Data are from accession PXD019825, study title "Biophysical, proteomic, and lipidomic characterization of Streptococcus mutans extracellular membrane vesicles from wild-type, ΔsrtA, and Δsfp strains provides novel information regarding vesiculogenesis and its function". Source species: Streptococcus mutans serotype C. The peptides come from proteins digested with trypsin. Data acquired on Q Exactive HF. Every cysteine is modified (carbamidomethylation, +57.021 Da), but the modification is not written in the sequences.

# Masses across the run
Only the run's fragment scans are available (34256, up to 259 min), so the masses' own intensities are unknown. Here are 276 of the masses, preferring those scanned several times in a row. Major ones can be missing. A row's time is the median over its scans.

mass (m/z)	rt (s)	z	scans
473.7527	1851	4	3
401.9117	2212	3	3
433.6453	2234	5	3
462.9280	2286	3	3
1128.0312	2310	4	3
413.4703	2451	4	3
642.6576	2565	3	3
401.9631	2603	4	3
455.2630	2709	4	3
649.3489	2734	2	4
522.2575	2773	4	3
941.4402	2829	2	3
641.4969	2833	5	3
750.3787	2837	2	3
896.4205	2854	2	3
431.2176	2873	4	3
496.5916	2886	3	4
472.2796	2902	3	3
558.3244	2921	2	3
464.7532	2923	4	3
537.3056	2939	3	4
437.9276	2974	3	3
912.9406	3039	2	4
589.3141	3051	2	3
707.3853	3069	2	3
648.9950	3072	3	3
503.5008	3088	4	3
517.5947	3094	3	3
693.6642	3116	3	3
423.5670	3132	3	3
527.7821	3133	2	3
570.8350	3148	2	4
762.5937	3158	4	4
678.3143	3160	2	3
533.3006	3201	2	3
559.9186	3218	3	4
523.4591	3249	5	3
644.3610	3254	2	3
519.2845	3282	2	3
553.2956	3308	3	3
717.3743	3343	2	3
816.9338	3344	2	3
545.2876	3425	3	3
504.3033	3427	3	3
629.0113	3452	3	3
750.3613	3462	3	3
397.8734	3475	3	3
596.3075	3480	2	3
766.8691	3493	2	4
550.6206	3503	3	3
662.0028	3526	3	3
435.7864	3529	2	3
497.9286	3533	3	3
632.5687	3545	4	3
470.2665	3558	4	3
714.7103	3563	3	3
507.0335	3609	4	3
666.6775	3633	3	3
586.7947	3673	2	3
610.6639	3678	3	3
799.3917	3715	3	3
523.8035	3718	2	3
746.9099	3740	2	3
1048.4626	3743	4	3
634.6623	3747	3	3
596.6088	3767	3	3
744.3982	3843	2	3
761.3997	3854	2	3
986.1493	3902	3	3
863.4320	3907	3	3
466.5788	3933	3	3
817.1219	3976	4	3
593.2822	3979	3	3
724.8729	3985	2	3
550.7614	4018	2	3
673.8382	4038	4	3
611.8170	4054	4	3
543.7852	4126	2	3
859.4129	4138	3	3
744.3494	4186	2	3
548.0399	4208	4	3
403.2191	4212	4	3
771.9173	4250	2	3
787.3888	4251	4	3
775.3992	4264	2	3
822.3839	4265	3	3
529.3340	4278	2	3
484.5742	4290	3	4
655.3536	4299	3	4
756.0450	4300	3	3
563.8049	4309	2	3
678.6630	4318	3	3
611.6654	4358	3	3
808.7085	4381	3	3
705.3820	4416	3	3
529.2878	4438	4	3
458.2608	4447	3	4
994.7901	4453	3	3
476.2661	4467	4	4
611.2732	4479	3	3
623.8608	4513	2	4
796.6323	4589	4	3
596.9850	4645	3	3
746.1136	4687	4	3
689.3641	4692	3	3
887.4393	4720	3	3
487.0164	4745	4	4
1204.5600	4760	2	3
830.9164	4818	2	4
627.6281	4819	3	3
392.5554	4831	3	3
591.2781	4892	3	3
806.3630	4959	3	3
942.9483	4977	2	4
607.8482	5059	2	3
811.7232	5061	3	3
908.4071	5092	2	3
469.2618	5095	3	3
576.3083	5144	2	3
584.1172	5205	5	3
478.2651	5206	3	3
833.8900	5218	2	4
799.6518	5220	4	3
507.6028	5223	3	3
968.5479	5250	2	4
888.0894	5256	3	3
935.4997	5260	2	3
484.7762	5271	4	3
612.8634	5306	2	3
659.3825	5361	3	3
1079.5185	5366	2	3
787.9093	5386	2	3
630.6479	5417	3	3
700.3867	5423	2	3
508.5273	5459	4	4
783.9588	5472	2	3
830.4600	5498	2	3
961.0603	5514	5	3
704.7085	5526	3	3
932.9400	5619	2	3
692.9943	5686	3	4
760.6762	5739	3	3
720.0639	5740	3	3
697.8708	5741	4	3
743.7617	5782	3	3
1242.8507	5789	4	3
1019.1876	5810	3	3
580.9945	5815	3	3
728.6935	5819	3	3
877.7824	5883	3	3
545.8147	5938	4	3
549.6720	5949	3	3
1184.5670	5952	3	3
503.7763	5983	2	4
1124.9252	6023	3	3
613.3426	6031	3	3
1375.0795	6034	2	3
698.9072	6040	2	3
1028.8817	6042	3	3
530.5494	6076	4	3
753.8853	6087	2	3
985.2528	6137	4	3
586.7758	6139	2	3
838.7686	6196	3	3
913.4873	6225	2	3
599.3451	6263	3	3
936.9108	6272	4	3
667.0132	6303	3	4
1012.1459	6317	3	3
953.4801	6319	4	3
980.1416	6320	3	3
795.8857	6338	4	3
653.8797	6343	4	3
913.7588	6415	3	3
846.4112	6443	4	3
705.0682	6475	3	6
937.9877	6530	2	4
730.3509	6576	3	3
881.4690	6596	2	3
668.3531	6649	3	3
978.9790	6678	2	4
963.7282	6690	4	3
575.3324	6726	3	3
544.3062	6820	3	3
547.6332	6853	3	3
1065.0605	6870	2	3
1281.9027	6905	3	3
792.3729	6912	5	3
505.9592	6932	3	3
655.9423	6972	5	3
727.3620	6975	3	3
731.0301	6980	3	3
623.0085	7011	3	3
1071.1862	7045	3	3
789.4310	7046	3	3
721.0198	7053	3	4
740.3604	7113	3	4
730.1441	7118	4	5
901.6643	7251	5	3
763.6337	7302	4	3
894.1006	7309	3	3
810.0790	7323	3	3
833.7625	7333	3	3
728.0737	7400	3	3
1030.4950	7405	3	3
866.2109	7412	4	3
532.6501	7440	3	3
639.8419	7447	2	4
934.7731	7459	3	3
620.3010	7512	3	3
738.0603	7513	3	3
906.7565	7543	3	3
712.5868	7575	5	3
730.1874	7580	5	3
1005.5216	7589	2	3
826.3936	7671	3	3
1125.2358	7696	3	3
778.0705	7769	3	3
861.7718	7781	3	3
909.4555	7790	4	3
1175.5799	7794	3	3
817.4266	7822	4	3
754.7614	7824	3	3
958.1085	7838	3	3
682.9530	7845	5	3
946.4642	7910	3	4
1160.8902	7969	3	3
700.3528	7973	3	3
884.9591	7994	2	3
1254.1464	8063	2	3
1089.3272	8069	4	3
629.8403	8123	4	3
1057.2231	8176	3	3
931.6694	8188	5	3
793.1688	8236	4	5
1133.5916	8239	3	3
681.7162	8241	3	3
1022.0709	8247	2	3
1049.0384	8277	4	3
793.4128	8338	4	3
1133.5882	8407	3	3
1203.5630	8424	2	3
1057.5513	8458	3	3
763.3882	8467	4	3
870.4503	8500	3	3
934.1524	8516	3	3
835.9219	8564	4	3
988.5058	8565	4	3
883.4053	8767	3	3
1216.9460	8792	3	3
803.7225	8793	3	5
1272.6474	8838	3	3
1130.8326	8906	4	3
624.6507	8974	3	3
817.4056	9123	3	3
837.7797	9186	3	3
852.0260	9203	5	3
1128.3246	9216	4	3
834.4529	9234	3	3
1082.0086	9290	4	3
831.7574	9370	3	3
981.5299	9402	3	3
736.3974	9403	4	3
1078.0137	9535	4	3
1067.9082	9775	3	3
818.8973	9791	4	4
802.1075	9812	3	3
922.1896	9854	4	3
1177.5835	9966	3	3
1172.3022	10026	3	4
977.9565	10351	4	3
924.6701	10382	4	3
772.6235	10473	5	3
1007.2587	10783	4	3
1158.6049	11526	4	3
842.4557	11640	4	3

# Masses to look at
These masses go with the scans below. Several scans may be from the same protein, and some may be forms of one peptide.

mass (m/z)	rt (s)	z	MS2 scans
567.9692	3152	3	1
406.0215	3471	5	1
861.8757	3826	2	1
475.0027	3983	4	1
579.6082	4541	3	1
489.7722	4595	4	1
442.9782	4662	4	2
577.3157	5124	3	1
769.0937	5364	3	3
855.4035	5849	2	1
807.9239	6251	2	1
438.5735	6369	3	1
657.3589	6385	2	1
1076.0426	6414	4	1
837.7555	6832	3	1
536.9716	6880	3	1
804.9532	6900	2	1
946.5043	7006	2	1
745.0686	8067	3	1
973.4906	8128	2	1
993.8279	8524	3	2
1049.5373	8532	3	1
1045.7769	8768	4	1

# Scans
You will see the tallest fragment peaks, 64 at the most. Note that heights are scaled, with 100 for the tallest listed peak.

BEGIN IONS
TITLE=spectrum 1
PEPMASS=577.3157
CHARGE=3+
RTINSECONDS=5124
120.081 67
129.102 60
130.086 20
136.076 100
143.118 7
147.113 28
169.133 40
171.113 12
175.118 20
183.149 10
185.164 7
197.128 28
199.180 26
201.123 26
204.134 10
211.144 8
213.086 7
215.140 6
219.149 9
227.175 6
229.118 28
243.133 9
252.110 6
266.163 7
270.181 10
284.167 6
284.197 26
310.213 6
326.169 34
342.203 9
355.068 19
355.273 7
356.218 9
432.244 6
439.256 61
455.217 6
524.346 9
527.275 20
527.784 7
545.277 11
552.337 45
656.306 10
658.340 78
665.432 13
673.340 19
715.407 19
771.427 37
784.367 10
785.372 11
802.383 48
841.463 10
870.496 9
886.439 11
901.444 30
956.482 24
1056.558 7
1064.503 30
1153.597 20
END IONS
Ion assignments: 120.08: imm. F, 129.10: y1-H2O, 130.09: y1-NH3, 136.08: imm. Y, 147.11: y1, 169.13: internal PV-CO, 183.15: a2, 197.13: internal PV, 199.18: internal LI-CO, 201.12: internal VE-CO, 211.14: b2, 215.14: internal EL-CO, 227.18: internal LI, 229.12: internal VE, 243.13: internal EL, 252.11: internal NH, 266.16: y2-H2O, 284.17: y2, 310.21: b3, 326.17: internal PVE, 342.20: internal VEL, 356.22: internal ELI, 439.26: b4, 524.35: a5, 527.28: y4-H2O, 545.28: y4, 552.34: b5, 656.31: y5-NH3, 665.43: b6, 673.34: y5, 784.37: y6-H2O, 785.37: y6-NH3, 802.38: y6, 901.44: y7, 1064.50: y8
First choice: LPVELIYVEQFNHK as its M+1 isotope
How sure: 0.99
Protein: GIY-YIG domain-containing protein (SMU_621c, Q8DV84)

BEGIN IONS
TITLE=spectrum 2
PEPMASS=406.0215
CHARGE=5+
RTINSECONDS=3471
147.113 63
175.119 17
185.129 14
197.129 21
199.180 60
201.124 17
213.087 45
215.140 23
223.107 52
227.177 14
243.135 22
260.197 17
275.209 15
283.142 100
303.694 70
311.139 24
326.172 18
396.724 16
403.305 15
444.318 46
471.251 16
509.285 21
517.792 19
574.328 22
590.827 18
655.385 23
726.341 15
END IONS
Ion assignments: 147.11: y1, 275.21: y2, 283.14: a2, 311.14: b2, 326.17: internal PDL, 396.72: y6++, 403.31: y3, 509.29: y8-NH3++, 517.79: y8++, 574.33: y9++, 655.39: y5
First choice: YFPDLEIIELHHDKKK as its M+1 isotope
How sure: 0.99
Protein: 4-hydroxy-tetrahydrodipicolinate reductase (dapB, Q8DUL9)

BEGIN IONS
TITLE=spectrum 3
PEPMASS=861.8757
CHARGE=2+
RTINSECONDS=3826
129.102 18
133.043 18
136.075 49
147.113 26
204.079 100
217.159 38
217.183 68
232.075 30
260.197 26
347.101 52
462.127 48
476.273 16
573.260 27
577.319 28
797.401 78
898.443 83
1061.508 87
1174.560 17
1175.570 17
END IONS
Ion assignments: 129.10: y1-H2O, 133.04: a1, 136.08: imm. Y, 147.11: y1, 204.08: a2, 232.08: b2, 260.20: y2, 347.10: b3, 462.13: b4, 476.27: y4, 577.32: y5, 797.40: y7, 898.44: y8, 1061.51: y9
First choice: CADDSLYTGYTTDIK
How sure: 0.99
Protein: GIY-YIG domain-containing protein (SMU_621c, Q8DV84)

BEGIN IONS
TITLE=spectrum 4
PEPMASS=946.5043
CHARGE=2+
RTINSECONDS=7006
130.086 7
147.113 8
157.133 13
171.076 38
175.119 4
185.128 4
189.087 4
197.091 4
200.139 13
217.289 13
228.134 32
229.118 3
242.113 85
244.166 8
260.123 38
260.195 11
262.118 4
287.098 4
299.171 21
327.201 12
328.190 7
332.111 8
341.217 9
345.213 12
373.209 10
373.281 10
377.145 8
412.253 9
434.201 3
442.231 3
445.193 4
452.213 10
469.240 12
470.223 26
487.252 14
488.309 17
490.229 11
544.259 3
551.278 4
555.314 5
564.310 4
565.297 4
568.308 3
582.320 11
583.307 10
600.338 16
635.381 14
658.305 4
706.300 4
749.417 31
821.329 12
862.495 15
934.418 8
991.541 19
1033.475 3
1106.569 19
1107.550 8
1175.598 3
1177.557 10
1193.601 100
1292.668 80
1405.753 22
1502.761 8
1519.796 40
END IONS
Ion assignments: 130.09: y1-NH3, 147.11: y1, 157.13: internal AI-CO, 171.08: b2-H2O, 185.13: internal AI, 189.09: b2, 200.14: internal IN-CO, 228.13: internal IN, 229.12: internal DI, 242.11: b3-H2O, 260.12: b3, 260.20: y2, 262.12: internal NF, 299.17: internal AIN, 327.20: internal NLV, 332.11: internal SDE, 341.22: internal INL, 345.21: a4, 373.21: b4, 373.28: y3, 377.15: internal NFD, 412.25: internal AINL, 445.19: internal SDEI, 469.24: b5-H2O, 470.22: b5-NH3, 487.25: b5, 488.31: y4, 490.23: internal INFD, 582.32: b6-H2O, 583.31: b6-NH3, 600.34: b6, 635.38: y5, 749.42: y6, 862.50: y7, 991.54: y8, 1106.57: y9, 1175.60: y10-H2O, 1193.60: y10, 1292.67: y11, 1405.75: y12, 1502.76: y13-NH3, 1519.80: y13
First choice: STAINLVSDEINFDILK
How sure: 0.99
Protein: YpmS family protein (IGS65_005025, A0AAX1K0F2)

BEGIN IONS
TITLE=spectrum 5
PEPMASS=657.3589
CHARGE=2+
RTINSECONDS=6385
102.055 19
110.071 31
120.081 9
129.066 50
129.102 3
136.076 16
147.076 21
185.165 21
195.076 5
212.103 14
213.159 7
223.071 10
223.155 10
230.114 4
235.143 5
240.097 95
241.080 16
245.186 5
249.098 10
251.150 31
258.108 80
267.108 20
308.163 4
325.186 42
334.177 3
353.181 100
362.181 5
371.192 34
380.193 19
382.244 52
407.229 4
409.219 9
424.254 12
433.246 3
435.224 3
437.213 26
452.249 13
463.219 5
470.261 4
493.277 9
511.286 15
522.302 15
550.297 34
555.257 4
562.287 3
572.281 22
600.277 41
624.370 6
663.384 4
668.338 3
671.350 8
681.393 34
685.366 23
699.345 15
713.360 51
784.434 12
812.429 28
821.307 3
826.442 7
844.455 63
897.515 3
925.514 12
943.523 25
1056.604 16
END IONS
Ion assignments: 102.06: a1, 110.07: imm. H, 136.08: imm. Y, 185.17: internal LV-CO, 213.16: internal LV, 223.16: internal HL-CO, 230.11: a2, 240.10: b2-H2O, 241.08: b2-NH3, 245.19: y2, 249.10: internal EH-H2O, 251.15: internal HL, 258.11: b2, 267.11: internal EH, 334.18: internal YGL, 353.18: b3-H2O, 362.18: internal LEH-H2O, 371.19: b3, 380.19: internal LEH, 382.24: y3, 433.25: internal LVYG, 437.21: internal GLEH, 452.25: b4-H2O, 463.22: internal YGLE, 470.26: b4, 493.28: y4-H2O, 511.29: y4, 624.37: y5, 663.38: y6-H2O, 681.39: y6, 826.44: y7-H2O, 844.46: y7, 925.51: y8-H2O, 943.52: y8, 1056.60: y9
First choice: EQLVYGLEHLL
How sure: 0.99
Protein: 4-hydroxy-tetrahydrodipicolinate reductase (dapB, Q8DUL9)

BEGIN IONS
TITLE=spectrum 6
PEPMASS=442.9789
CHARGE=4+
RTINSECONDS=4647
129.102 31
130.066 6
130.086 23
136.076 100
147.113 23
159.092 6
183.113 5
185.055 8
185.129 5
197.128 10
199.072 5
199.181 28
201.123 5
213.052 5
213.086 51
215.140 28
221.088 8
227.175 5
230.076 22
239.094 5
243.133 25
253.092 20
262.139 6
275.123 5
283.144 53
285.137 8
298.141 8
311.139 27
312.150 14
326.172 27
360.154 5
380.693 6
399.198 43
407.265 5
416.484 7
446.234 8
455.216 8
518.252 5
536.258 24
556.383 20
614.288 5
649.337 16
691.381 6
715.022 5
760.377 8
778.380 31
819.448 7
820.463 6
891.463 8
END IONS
Ion assignments: 129.10: y1-H2O, 130.09: y1-NH3, 136.08: imm. Y, 147.11: y1, 199.18: internal II-CO, 213.09: internal PD, 215.14: internal LE-CO, 227.18: internal II, 243.13: internal LE, 253.09: internal HD, 262.14: y2, 275.12: internal HH, 283.14: a2, 311.14: b2, 326.17: internal PDL, 360.15: internal FPD, 380.69: y6-H2O++, 399.20: y3, 446.23: y7++, 518.25: y4-H2O, 536.26: y4, 649.34: y5, 760.38: y6-H2O, 778.38: y6, 891.46: y7
First choice: YFPDLEIIELHHDK
How sure: 0.99
Protein: 4-hydroxy-tetrahydrodipicolinate reductase (dapB, Q8DUL9)

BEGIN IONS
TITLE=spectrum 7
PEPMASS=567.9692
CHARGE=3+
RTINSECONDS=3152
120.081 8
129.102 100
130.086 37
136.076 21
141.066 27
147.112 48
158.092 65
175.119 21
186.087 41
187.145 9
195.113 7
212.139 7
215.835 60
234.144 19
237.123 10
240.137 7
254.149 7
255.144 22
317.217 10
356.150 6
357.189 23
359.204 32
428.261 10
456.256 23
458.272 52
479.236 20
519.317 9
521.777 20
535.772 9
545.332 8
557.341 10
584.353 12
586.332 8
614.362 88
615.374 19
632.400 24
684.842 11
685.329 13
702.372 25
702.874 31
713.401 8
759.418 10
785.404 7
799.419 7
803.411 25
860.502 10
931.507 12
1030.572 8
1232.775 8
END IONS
Ion assignments: 129.10: y1-H2O, 130.09: y1-NH3, 147.11: y1, 158.09: a2, 186.09: b2, 317.22: y3, 545.33: y5, 684.84: b13-NH3++, 702.37: y13++, 702.87: y13++ iso1, 785.40: y7-H2O, 803.41: y7, 931.51: y8, 1030.57: y9
First choice: NAINTGTVKEEIDAVK
How sure: 0.90
Protein: Primosomal protein DnaI (dnaI, A0AAX1K212)

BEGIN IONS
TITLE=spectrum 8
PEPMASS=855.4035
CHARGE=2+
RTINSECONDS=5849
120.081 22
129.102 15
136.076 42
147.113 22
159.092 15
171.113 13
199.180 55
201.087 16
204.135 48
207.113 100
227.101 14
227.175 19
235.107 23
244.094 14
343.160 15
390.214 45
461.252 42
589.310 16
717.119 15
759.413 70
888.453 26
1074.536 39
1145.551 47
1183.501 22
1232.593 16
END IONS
Ion assignments: -
First choice: not identified

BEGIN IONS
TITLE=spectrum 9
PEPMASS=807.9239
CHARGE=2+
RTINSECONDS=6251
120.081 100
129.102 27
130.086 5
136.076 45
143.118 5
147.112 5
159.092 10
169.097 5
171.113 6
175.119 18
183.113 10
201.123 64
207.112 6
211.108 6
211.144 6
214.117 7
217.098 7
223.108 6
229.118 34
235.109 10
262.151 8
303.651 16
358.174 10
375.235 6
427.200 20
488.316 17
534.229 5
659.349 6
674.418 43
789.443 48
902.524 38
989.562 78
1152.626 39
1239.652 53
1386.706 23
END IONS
Ion assignments: 120.08: imm. F, 136.08: imm. Y, 175.12: y1, 201.12: a2, 207.11: internal FS-CO, 211.11: b2-H2O, 217.10: internal FS-H2O, 229.12: b2, 235.11: internal FS, 262.15: y2, 358.17: b3-H2O, 375.24: y3, 488.32: y4, 674.42: y6, 789.44: y7, 902.52: y8, 989.56: y9, 1152.63: y10, 1239.65: y11, 1386.71: y12
First choice: EVFSYSIDSVLLSR
How sure: 0.99
Protein: GIY-YIG domain-containing protein (SMU_621c, Q8DV84)

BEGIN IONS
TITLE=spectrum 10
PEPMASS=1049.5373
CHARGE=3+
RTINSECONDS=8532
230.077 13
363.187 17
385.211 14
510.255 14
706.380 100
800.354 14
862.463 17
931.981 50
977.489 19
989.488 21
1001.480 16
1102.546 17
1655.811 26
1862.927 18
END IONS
Ion assignments: 230.08: b2, 363.19: y3, 510.26: y4, 706.38: y6, 862.46: y8, 931.98: y17++, 977.49: y9, 989.49: y18++, 1862.93: y17
First choice: NDSELELAALLDPFAAEKEIDGVPVFTDK
How sure: 0.90
Protein: 4-hydroxy-tetrahydrodipicolinate reductase (dapB, Q8DUL9)

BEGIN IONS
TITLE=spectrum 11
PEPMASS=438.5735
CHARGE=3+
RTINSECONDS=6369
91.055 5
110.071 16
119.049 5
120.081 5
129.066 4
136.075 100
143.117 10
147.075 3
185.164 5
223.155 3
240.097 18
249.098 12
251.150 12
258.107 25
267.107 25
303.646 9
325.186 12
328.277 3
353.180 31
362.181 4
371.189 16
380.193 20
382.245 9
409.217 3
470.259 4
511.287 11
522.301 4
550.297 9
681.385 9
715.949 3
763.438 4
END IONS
The same neutral mass as scan 5, in a different charge state and at about the same time. The peaks in common include scan 5's b2, b3, b4, y3, y4 and y6.
Ion assignments: 110.07: imm. H, 136.08: imm. Y, 223.16: internal HL-CO, 240.10: b2-H2O, 249.10: internal EH-H2O, 251.15: internal HL, 258.11: b2, 267.11: internal EH, 353.18: b3-H2O, 362.18: internal LEH-H2O, 371.19: b3, 380.19: internal LEH, 382.25: y3, 470.26: b4, 511.29: y4, 681.39: y6
First choice: EQLVYGLEHLL
How sure: 0.99
Protein: 4-hydroxy-tetrahydrodipicolinate reductase (dapB, Q8DUL9)

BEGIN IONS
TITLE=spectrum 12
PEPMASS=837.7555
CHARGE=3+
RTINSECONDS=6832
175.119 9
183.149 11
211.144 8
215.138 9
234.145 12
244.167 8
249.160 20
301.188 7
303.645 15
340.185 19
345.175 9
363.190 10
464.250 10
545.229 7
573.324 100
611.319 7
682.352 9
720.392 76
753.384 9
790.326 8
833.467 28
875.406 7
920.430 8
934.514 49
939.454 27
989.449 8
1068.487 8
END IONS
Ion assignments: 183.15: internal PI-CO, 211.14: internal PI, 215.14: internal LT, 234.15: y2, 249.16: a2, 340.19: internal PIE, 345.18: y3-H2O, 363.19: y3, 573.32: y5, 720.39: y6, 790.33: b7-NH3, 833.47: y7, 920.43: b8, 934.51: y8, 989.45: b9-H2O
First choice: IYDTEANLSVENDLTIFPIESK
How sure: 0.90
Protein: Global transcriptional regulator CodY (codY, P59388)
Further peaks fit a co-eluting peptide: AAMDDMGLDYYEAEGEAAFYGPK [z=3] - 244.17: y2, 301.19: y3, 464.25: y4, 611.32: y5, 682.35: y6, 939.45: y9

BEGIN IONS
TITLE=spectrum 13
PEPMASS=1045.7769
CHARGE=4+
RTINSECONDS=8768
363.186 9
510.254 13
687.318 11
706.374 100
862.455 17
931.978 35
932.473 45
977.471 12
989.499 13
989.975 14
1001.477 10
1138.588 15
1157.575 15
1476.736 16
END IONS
Relative to scan 10, the neutral mass is about 1033.49 Da heavier. The peaks in common include that scan's y3, y4, y6, y17++ and y18++.
Ion assignments: 363.19: y3, 510.25: y4, 706.37: y6, 931.98: y17++, 932.47: y17++ iso1, 989.50: y18++
First choice: MGSTAVDMIKNDSELELAALLDPFAAEKEIDGVPVFTDK
How sure: 0.60
Protein: 4-hydroxy-tetrahydrodipicolinate reductase (dapB, Q8DUL9), if the peptide is right

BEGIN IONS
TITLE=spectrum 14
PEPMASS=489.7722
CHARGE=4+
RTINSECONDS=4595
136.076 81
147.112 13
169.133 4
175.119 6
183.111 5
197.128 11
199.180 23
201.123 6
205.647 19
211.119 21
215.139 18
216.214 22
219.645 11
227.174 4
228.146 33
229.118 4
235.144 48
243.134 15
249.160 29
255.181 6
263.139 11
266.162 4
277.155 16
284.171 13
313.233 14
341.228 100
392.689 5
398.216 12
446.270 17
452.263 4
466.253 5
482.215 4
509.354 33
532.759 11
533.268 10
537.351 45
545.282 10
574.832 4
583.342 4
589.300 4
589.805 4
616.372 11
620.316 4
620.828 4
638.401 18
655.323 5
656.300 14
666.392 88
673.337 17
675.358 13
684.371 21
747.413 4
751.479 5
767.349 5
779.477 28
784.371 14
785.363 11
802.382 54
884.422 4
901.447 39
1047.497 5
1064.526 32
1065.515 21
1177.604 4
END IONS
Ion assignments: 136.08: imm. Y, 147.11: y1, 169.13: internal PV-CO, 197.13: internal PV, 199.18: internal LI-CO, 201.12: internal VE-CO, 211.12: b2-NH3, 215.14: internal EL-CO, 219.65: b4++, 227.17: internal LI, 228.15: b2, 229.12: internal VE, 235.14: internal YV-CO, 243.13: internal EL, 249.16: internal IY-CO, 263.14: internal YV, 266.16: y2-H2O, 277.16: internal IY, 284.17: y2, 313.23: a3, 341.23: b3, 392.69: y6-H2O++, 398.22: y3, 509.35: a5, 532.76: y8++, 537.35: b5, 545.28: y4, 589.30: y9++, 589.81: y9++ iso1, 638.40: a6, 666.39: b6, 673.34: y5, 751.48: a7, 779.48: b7, 784.37: y6-H2O, 785.36: y6-NH3, 802.38: y6, 884.42: y7-NH3, 901.45: y7, 1047.50: y8-NH3, 1064.53: y8, 1177.60: y9
First choice: ARLPVELIYVEQFNHK
How sure: 0.99
Protein: GIY-YIG domain-containing protein (SMU_621c, Q8DV84)

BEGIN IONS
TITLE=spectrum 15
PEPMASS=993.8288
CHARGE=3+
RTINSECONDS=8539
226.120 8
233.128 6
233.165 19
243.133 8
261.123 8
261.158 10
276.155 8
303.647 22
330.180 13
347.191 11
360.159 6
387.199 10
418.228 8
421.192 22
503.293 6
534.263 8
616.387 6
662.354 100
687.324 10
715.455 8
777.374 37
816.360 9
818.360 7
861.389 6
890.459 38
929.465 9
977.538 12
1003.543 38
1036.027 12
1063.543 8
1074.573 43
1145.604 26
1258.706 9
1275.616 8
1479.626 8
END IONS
Ion assignments: 243.13: internal EL, 276.16: y2, 347.19: y3, 360.16: internal DMI, 387.20: internal PFAA, 418.23: y4, 662.35: y6, 777.37: y7, 861.39: b16++, 890.46: y8, 1003.54: y9, 1074.57: y10, 1145.60: y11, 1258.71: y12, 1479.63: b14
First choice: MGSTAVDMIKNDSELELAALLDPFAAEK
How sure: 0.90
Protein: 4-hydroxy-tetrahydrodipicolinate reductase (dapB, Q8DUL9)

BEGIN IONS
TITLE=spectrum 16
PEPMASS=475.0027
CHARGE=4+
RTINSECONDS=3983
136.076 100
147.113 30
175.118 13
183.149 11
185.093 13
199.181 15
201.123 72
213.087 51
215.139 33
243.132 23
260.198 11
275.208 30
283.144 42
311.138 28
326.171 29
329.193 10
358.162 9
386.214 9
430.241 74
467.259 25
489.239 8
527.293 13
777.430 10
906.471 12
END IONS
Relative to scan 6, the neutral mass is about 128.10 Da heavier. Recurring here: scan 6's b2 and y1. Moved by the same mass: scan 6's y3 to 527.29 (y4 here), y5 to 777.43 (y6 here), y6 to 906.47 (y7 here).
Ion assignments: 136.08: imm. Y, 147.11: y1, 275.21: y2, 283.14: a2, 311.14: b2, 326.17: internal PDL, 358.16: internal DLE, 527.29: y4, 777.43: y6, 906.47: y7
First choice: YFPDLEIIELHHDKK
How sure: 0.90
Protein: 4-hydroxy-tetrahydrodipicolinate reductase (dapB, Q8DUL9)

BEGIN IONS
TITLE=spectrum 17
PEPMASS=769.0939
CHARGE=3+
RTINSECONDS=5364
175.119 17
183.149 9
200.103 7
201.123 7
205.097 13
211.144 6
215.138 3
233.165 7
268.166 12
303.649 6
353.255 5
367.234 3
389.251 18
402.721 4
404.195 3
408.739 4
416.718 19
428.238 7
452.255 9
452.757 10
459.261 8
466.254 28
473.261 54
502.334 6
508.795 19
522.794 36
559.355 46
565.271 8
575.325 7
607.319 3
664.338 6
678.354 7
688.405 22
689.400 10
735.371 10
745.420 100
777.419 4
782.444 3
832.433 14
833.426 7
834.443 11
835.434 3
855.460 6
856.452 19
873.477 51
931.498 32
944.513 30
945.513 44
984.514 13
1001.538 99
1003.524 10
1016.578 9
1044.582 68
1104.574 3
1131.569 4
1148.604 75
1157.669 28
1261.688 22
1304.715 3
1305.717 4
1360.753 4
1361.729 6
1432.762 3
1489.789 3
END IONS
Ion assignments: 175.12: y1, 183.15: a2, 200.10: internal AQ, 205.10: internal FG, 211.14: b2, 215.14: internal LT, 268.17: b3, 367.23: internal PGLV, 389.25: y3, 404.20: internal FGAQ, 408.74: b8++, 428.24: y8-H2O++, 473.26: b9++, 502.33: y4, 522.79: b10++, 559.36: y5, 745.42: y7, 855.46: y8-H2O, 856.45: y8-NH3, 873.48: y8, 944.51: y9, 945.51: b9, 984.51: y10-NH3, 1001.54: y10, 1044.58: b10, 1131.57: y11-NH3, 1148.60: y11, 1157.67: b11, 1261.69: y12, 1360.75: y13, 1489.79: y14
First choice: LPGLVAHQEVIFGAQGEGLTLR
How sure: 0.99
Protein: 4-hydroxy-tetrahydrodipicolinate reductase (dapB, Q8DUL9)

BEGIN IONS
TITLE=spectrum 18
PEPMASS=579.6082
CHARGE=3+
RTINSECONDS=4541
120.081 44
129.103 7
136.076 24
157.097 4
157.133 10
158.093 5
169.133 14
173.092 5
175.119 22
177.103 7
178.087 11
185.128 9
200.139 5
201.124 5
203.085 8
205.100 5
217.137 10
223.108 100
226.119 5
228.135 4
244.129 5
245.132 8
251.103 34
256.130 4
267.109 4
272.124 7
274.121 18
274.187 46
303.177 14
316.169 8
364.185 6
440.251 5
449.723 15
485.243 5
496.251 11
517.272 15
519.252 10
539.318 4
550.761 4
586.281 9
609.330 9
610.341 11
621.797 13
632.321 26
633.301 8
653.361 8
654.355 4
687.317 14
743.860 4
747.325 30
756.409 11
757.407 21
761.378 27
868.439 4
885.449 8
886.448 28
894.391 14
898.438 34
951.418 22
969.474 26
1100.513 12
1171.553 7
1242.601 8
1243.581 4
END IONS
Ion assignments: 136.08: imm. Y, 158.09: y1-NH3, 175.12: y1, 201.12: internal LS, 203.09: internal MA, 217.14: internal LM-CO, 223.11: a2, 245.13: internal LM, 251.10: b2, 267.11: internal HE, 274.12: internal MAA, 303.18: y2, 316.17: internal LMA, 364.19: b3, 449.72: y7++, 485.24: y8++, 519.25: y4, 550.76: y9++, 586.28: y10++, 621.80: y11++, 687.32: y12++, 743.86: y13++, 761.38: y6, 898.44: y7, 969.47: y8, 1100.51: y9, 1171.55: y10
First choice: SYLMAAMAHELSEQR
How sure: 0.99
Protein: Primosomal protein DnaI (dnaI, A0AAX1K212)
Further peaks fit a co-eluting peptide: LATATVNLGFDDQDVR [z=3] - 185.13: b2, 274.19: y2, 517.27: y4, 747.33: y6, 894.39: y7, 951.42: y8

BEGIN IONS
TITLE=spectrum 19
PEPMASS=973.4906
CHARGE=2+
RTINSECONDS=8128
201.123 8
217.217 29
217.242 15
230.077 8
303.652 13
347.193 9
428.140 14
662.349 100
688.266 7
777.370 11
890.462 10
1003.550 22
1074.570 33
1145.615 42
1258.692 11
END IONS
Relative to scan 15, the neutral mass is about 1033.50 Da lighter. The peaks in common include that scan's y3, y6, y7, y8, y9, y10, y11 and y12.
Ion assignments: 230.08: b2, 347.19: y3, 428.14: b4-H2O, 662.35: y6, 688.27: b6, 777.37: y7, 890.46: y8, 1003.55: y9, 1074.57: y10, 1145.62: y11, 1258.69: y12
First choice: NDSELELAALLDPFAAEK
How sure: 0.99
Protein: 4-hydroxy-tetrahydrodipicolinate reductase (dapB, Q8DUL9)

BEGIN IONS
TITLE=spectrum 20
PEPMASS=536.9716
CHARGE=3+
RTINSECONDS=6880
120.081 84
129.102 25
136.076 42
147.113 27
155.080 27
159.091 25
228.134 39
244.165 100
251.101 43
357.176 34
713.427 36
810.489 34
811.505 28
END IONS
Ion assignments: 129.10: y1-H2O, 147.11: y1, 155.08: internal PG, 159.09: imm. W, 228.13: b2, 244.17: y2, 357.18: b3, 713.43: y6, 810.49: y7
First choice: NLEILDTPGILWPK
How sure: 0.90
Protein: Ribosome biogenesis GTPase A (SMU_993, Q8DUE2)

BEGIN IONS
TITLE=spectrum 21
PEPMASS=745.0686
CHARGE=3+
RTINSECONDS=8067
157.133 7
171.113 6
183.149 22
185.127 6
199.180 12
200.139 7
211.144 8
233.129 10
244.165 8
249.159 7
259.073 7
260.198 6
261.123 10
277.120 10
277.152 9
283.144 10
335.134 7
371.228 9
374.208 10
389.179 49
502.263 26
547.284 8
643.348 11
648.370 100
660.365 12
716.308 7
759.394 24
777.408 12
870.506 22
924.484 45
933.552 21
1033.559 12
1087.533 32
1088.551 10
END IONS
Ion assignments: 171.11: internal LG, 183.15: internal PL-CO, 199.18: a2, 211.14: internal PL, 233.13: internal PY-CO, 249.16: internal LY-CO, 260.20: y2, 261.12: internal PY, 277.15: internal LY, 335.13: internal GYN, 371.23: y3-NH3, 374.21: internal PLY, 389.18: internal PYQ, 502.26: internal PYQL, 643.35: b6-NH3, 648.37: y5, 660.37: b6, 759.39: y6-H2O, 777.41: y6, 870.51: b8, 924.48: y7, 1033.56: b9, 1087.53: y8
First choice: LLGYNVPLYIYFEPYQLK
How sure: 0.90
Protein: YpmS family protein (IGS65_005025, A0AAX1K0F2)

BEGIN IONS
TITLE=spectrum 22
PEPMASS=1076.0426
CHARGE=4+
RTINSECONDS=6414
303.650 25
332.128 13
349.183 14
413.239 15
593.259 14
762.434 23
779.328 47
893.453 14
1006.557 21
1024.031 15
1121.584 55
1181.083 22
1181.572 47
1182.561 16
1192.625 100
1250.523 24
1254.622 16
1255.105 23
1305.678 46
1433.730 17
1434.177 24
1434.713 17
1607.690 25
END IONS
Ion assignments: 413.24: internal IADL, 762.43: y7, 1006.56: y9, 1121.58: y10, 1181.08: b22++, 1192.63: y11, 1254.62: b23++
First choice: VAYENTHFALENGFRPVVGTTGFTQEQIADLMTLSADKK as its M+2 isotope
How sure: 0.35
Lower-ranked matches: VAYENTHFALEN[Deamidated]GFRPVVGTTGFTQEQIADLMTLSADKK as its M+1 isotope, probability 0.20
Protein: 4-hydroxy-tetrahydrodipicolinate reductase (dapB, Q8DUL9), if the peptide is right

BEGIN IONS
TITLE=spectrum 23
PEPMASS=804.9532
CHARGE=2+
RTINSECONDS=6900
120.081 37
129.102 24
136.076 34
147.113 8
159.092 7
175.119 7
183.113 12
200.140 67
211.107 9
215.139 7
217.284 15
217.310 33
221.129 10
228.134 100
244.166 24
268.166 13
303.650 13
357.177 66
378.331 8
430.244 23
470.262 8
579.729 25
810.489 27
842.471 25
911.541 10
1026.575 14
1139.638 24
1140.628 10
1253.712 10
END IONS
Same neutral mass as scan 20, in a different charge state and at about the same time. The peaks in common include that scan's b2, b3, y1, y2 and y7.
Ion assignments: 129.10: y1-H2O, 147.11: y1, 159.09: imm. W, 200.14: a2, 211.11: b2-NH3, 228.13: b2, 244.17: y2, 268.17: internal PGI, 357.18: b3, 430.24: y3, 470.26: b4, 810.49: y7, 911.54: y8, 1139.64: y10
First choice: NLEILDTPGILWPK
How sure: 0.99
Protein: Ribosome biogenesis GTPase A (SMU_993, Q8DUE2)

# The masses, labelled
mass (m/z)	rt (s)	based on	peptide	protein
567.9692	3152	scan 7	NAINTGTVKEEIDAVK	dnaI
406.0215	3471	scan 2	YFPDLEIIELHHDKKK as its M+1 isotope	dapB
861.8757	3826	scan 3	CADDSLYTGYTTDIK	GIY-YIG domain-containing protein (Q8DV84)
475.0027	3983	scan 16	YFPDLEIIELHHDKK	dapB
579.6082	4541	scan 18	SYLMAAMAHELSEQR	dnaI
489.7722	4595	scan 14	ARLPVELIYVEQFNHK	GIY-YIG domain-containing protein (Q8DV84)
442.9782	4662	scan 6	YFPDLEIIELHHDK	dapB
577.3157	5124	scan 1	LPVELIYVEQFNHK as its M+1 isotope	GIY-YIG domain-containing protein (Q8DV84)
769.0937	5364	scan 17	LPGLVAHQEVIFGAQGEGLTLR	dapB
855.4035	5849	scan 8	unknown	-
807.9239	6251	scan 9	EVFSYSIDSVLLSR	GIY-YIG domain-containing protein (Q8DV84)
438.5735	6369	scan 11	EQLVYGLEHLL	dapB
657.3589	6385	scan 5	EQLVYGLEHLL	dapB
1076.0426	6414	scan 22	VAYENTHFALENGFRPVVGTTGFTQEQIADLMTLSADKK as its M+2 isotope (only a guess)	dapB, if the peptide is right
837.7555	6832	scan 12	IYDTEANLSVENDLTIFPIESK	codY
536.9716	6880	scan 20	NLEILDTPGILWPK	Ribosome biogenesis GTPase A (Q8DUE2)
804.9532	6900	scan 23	NLEILDTPGILWPK	Ribosome biogenesis GTPase A (Q8DUE2)
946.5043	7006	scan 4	STAINLVSDEINFDILK	YpmS family protein (A0AAX1K0F2)
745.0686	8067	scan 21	LLGYNVPLYIYFEPYQLK	YpmS family protein (A0AAX1K0F2)
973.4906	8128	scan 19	NDSELELAALLDPFAAEK	dapB
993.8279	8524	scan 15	MGSTAVDMIKNDSELELAALLDPFAAEK	dapB
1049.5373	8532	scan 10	NDSELELAALLDPFAAEKEIDGVPVFTDK	dapB
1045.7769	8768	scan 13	MGSTAVDMIKNDSELELAALLDPFAAEKEIDGVPVFTDK (uncertain)	dapB, if the peptide is right

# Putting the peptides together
- Scans 1, 3, 9 and 14: 4 peptides of GIY-YIG domain-containing protein (SMU_621c, Q8DV84). These scans cover residues 27-40, 259-273 and 290-305 of its 339 residues.
- Scans 2, 5, 6, 10, 11, 15, 16, 17 and 19: 8 peptides of 4-hydroxy-tetrahydrodipicolinate reductase (dapB, Q8DUL9). These scans cover residues 14-52, 135-150, 200-221 and 245-255 of its 255 residues. Scans 13 and 22 may belong here too.
- Scans 4 and 21: 2 peptides of YpmS family protein (IGS65_005025, A0AAX1K0F2). These scans cover residues 100-117 and 180-196 of its 199 residues.
- Scans 7 and 18: 2 peptides of Primosomal protein DnaI (dnaI, A0AAX1K212). These scans cover residues 165-179 and 197-212 of its 299 residues.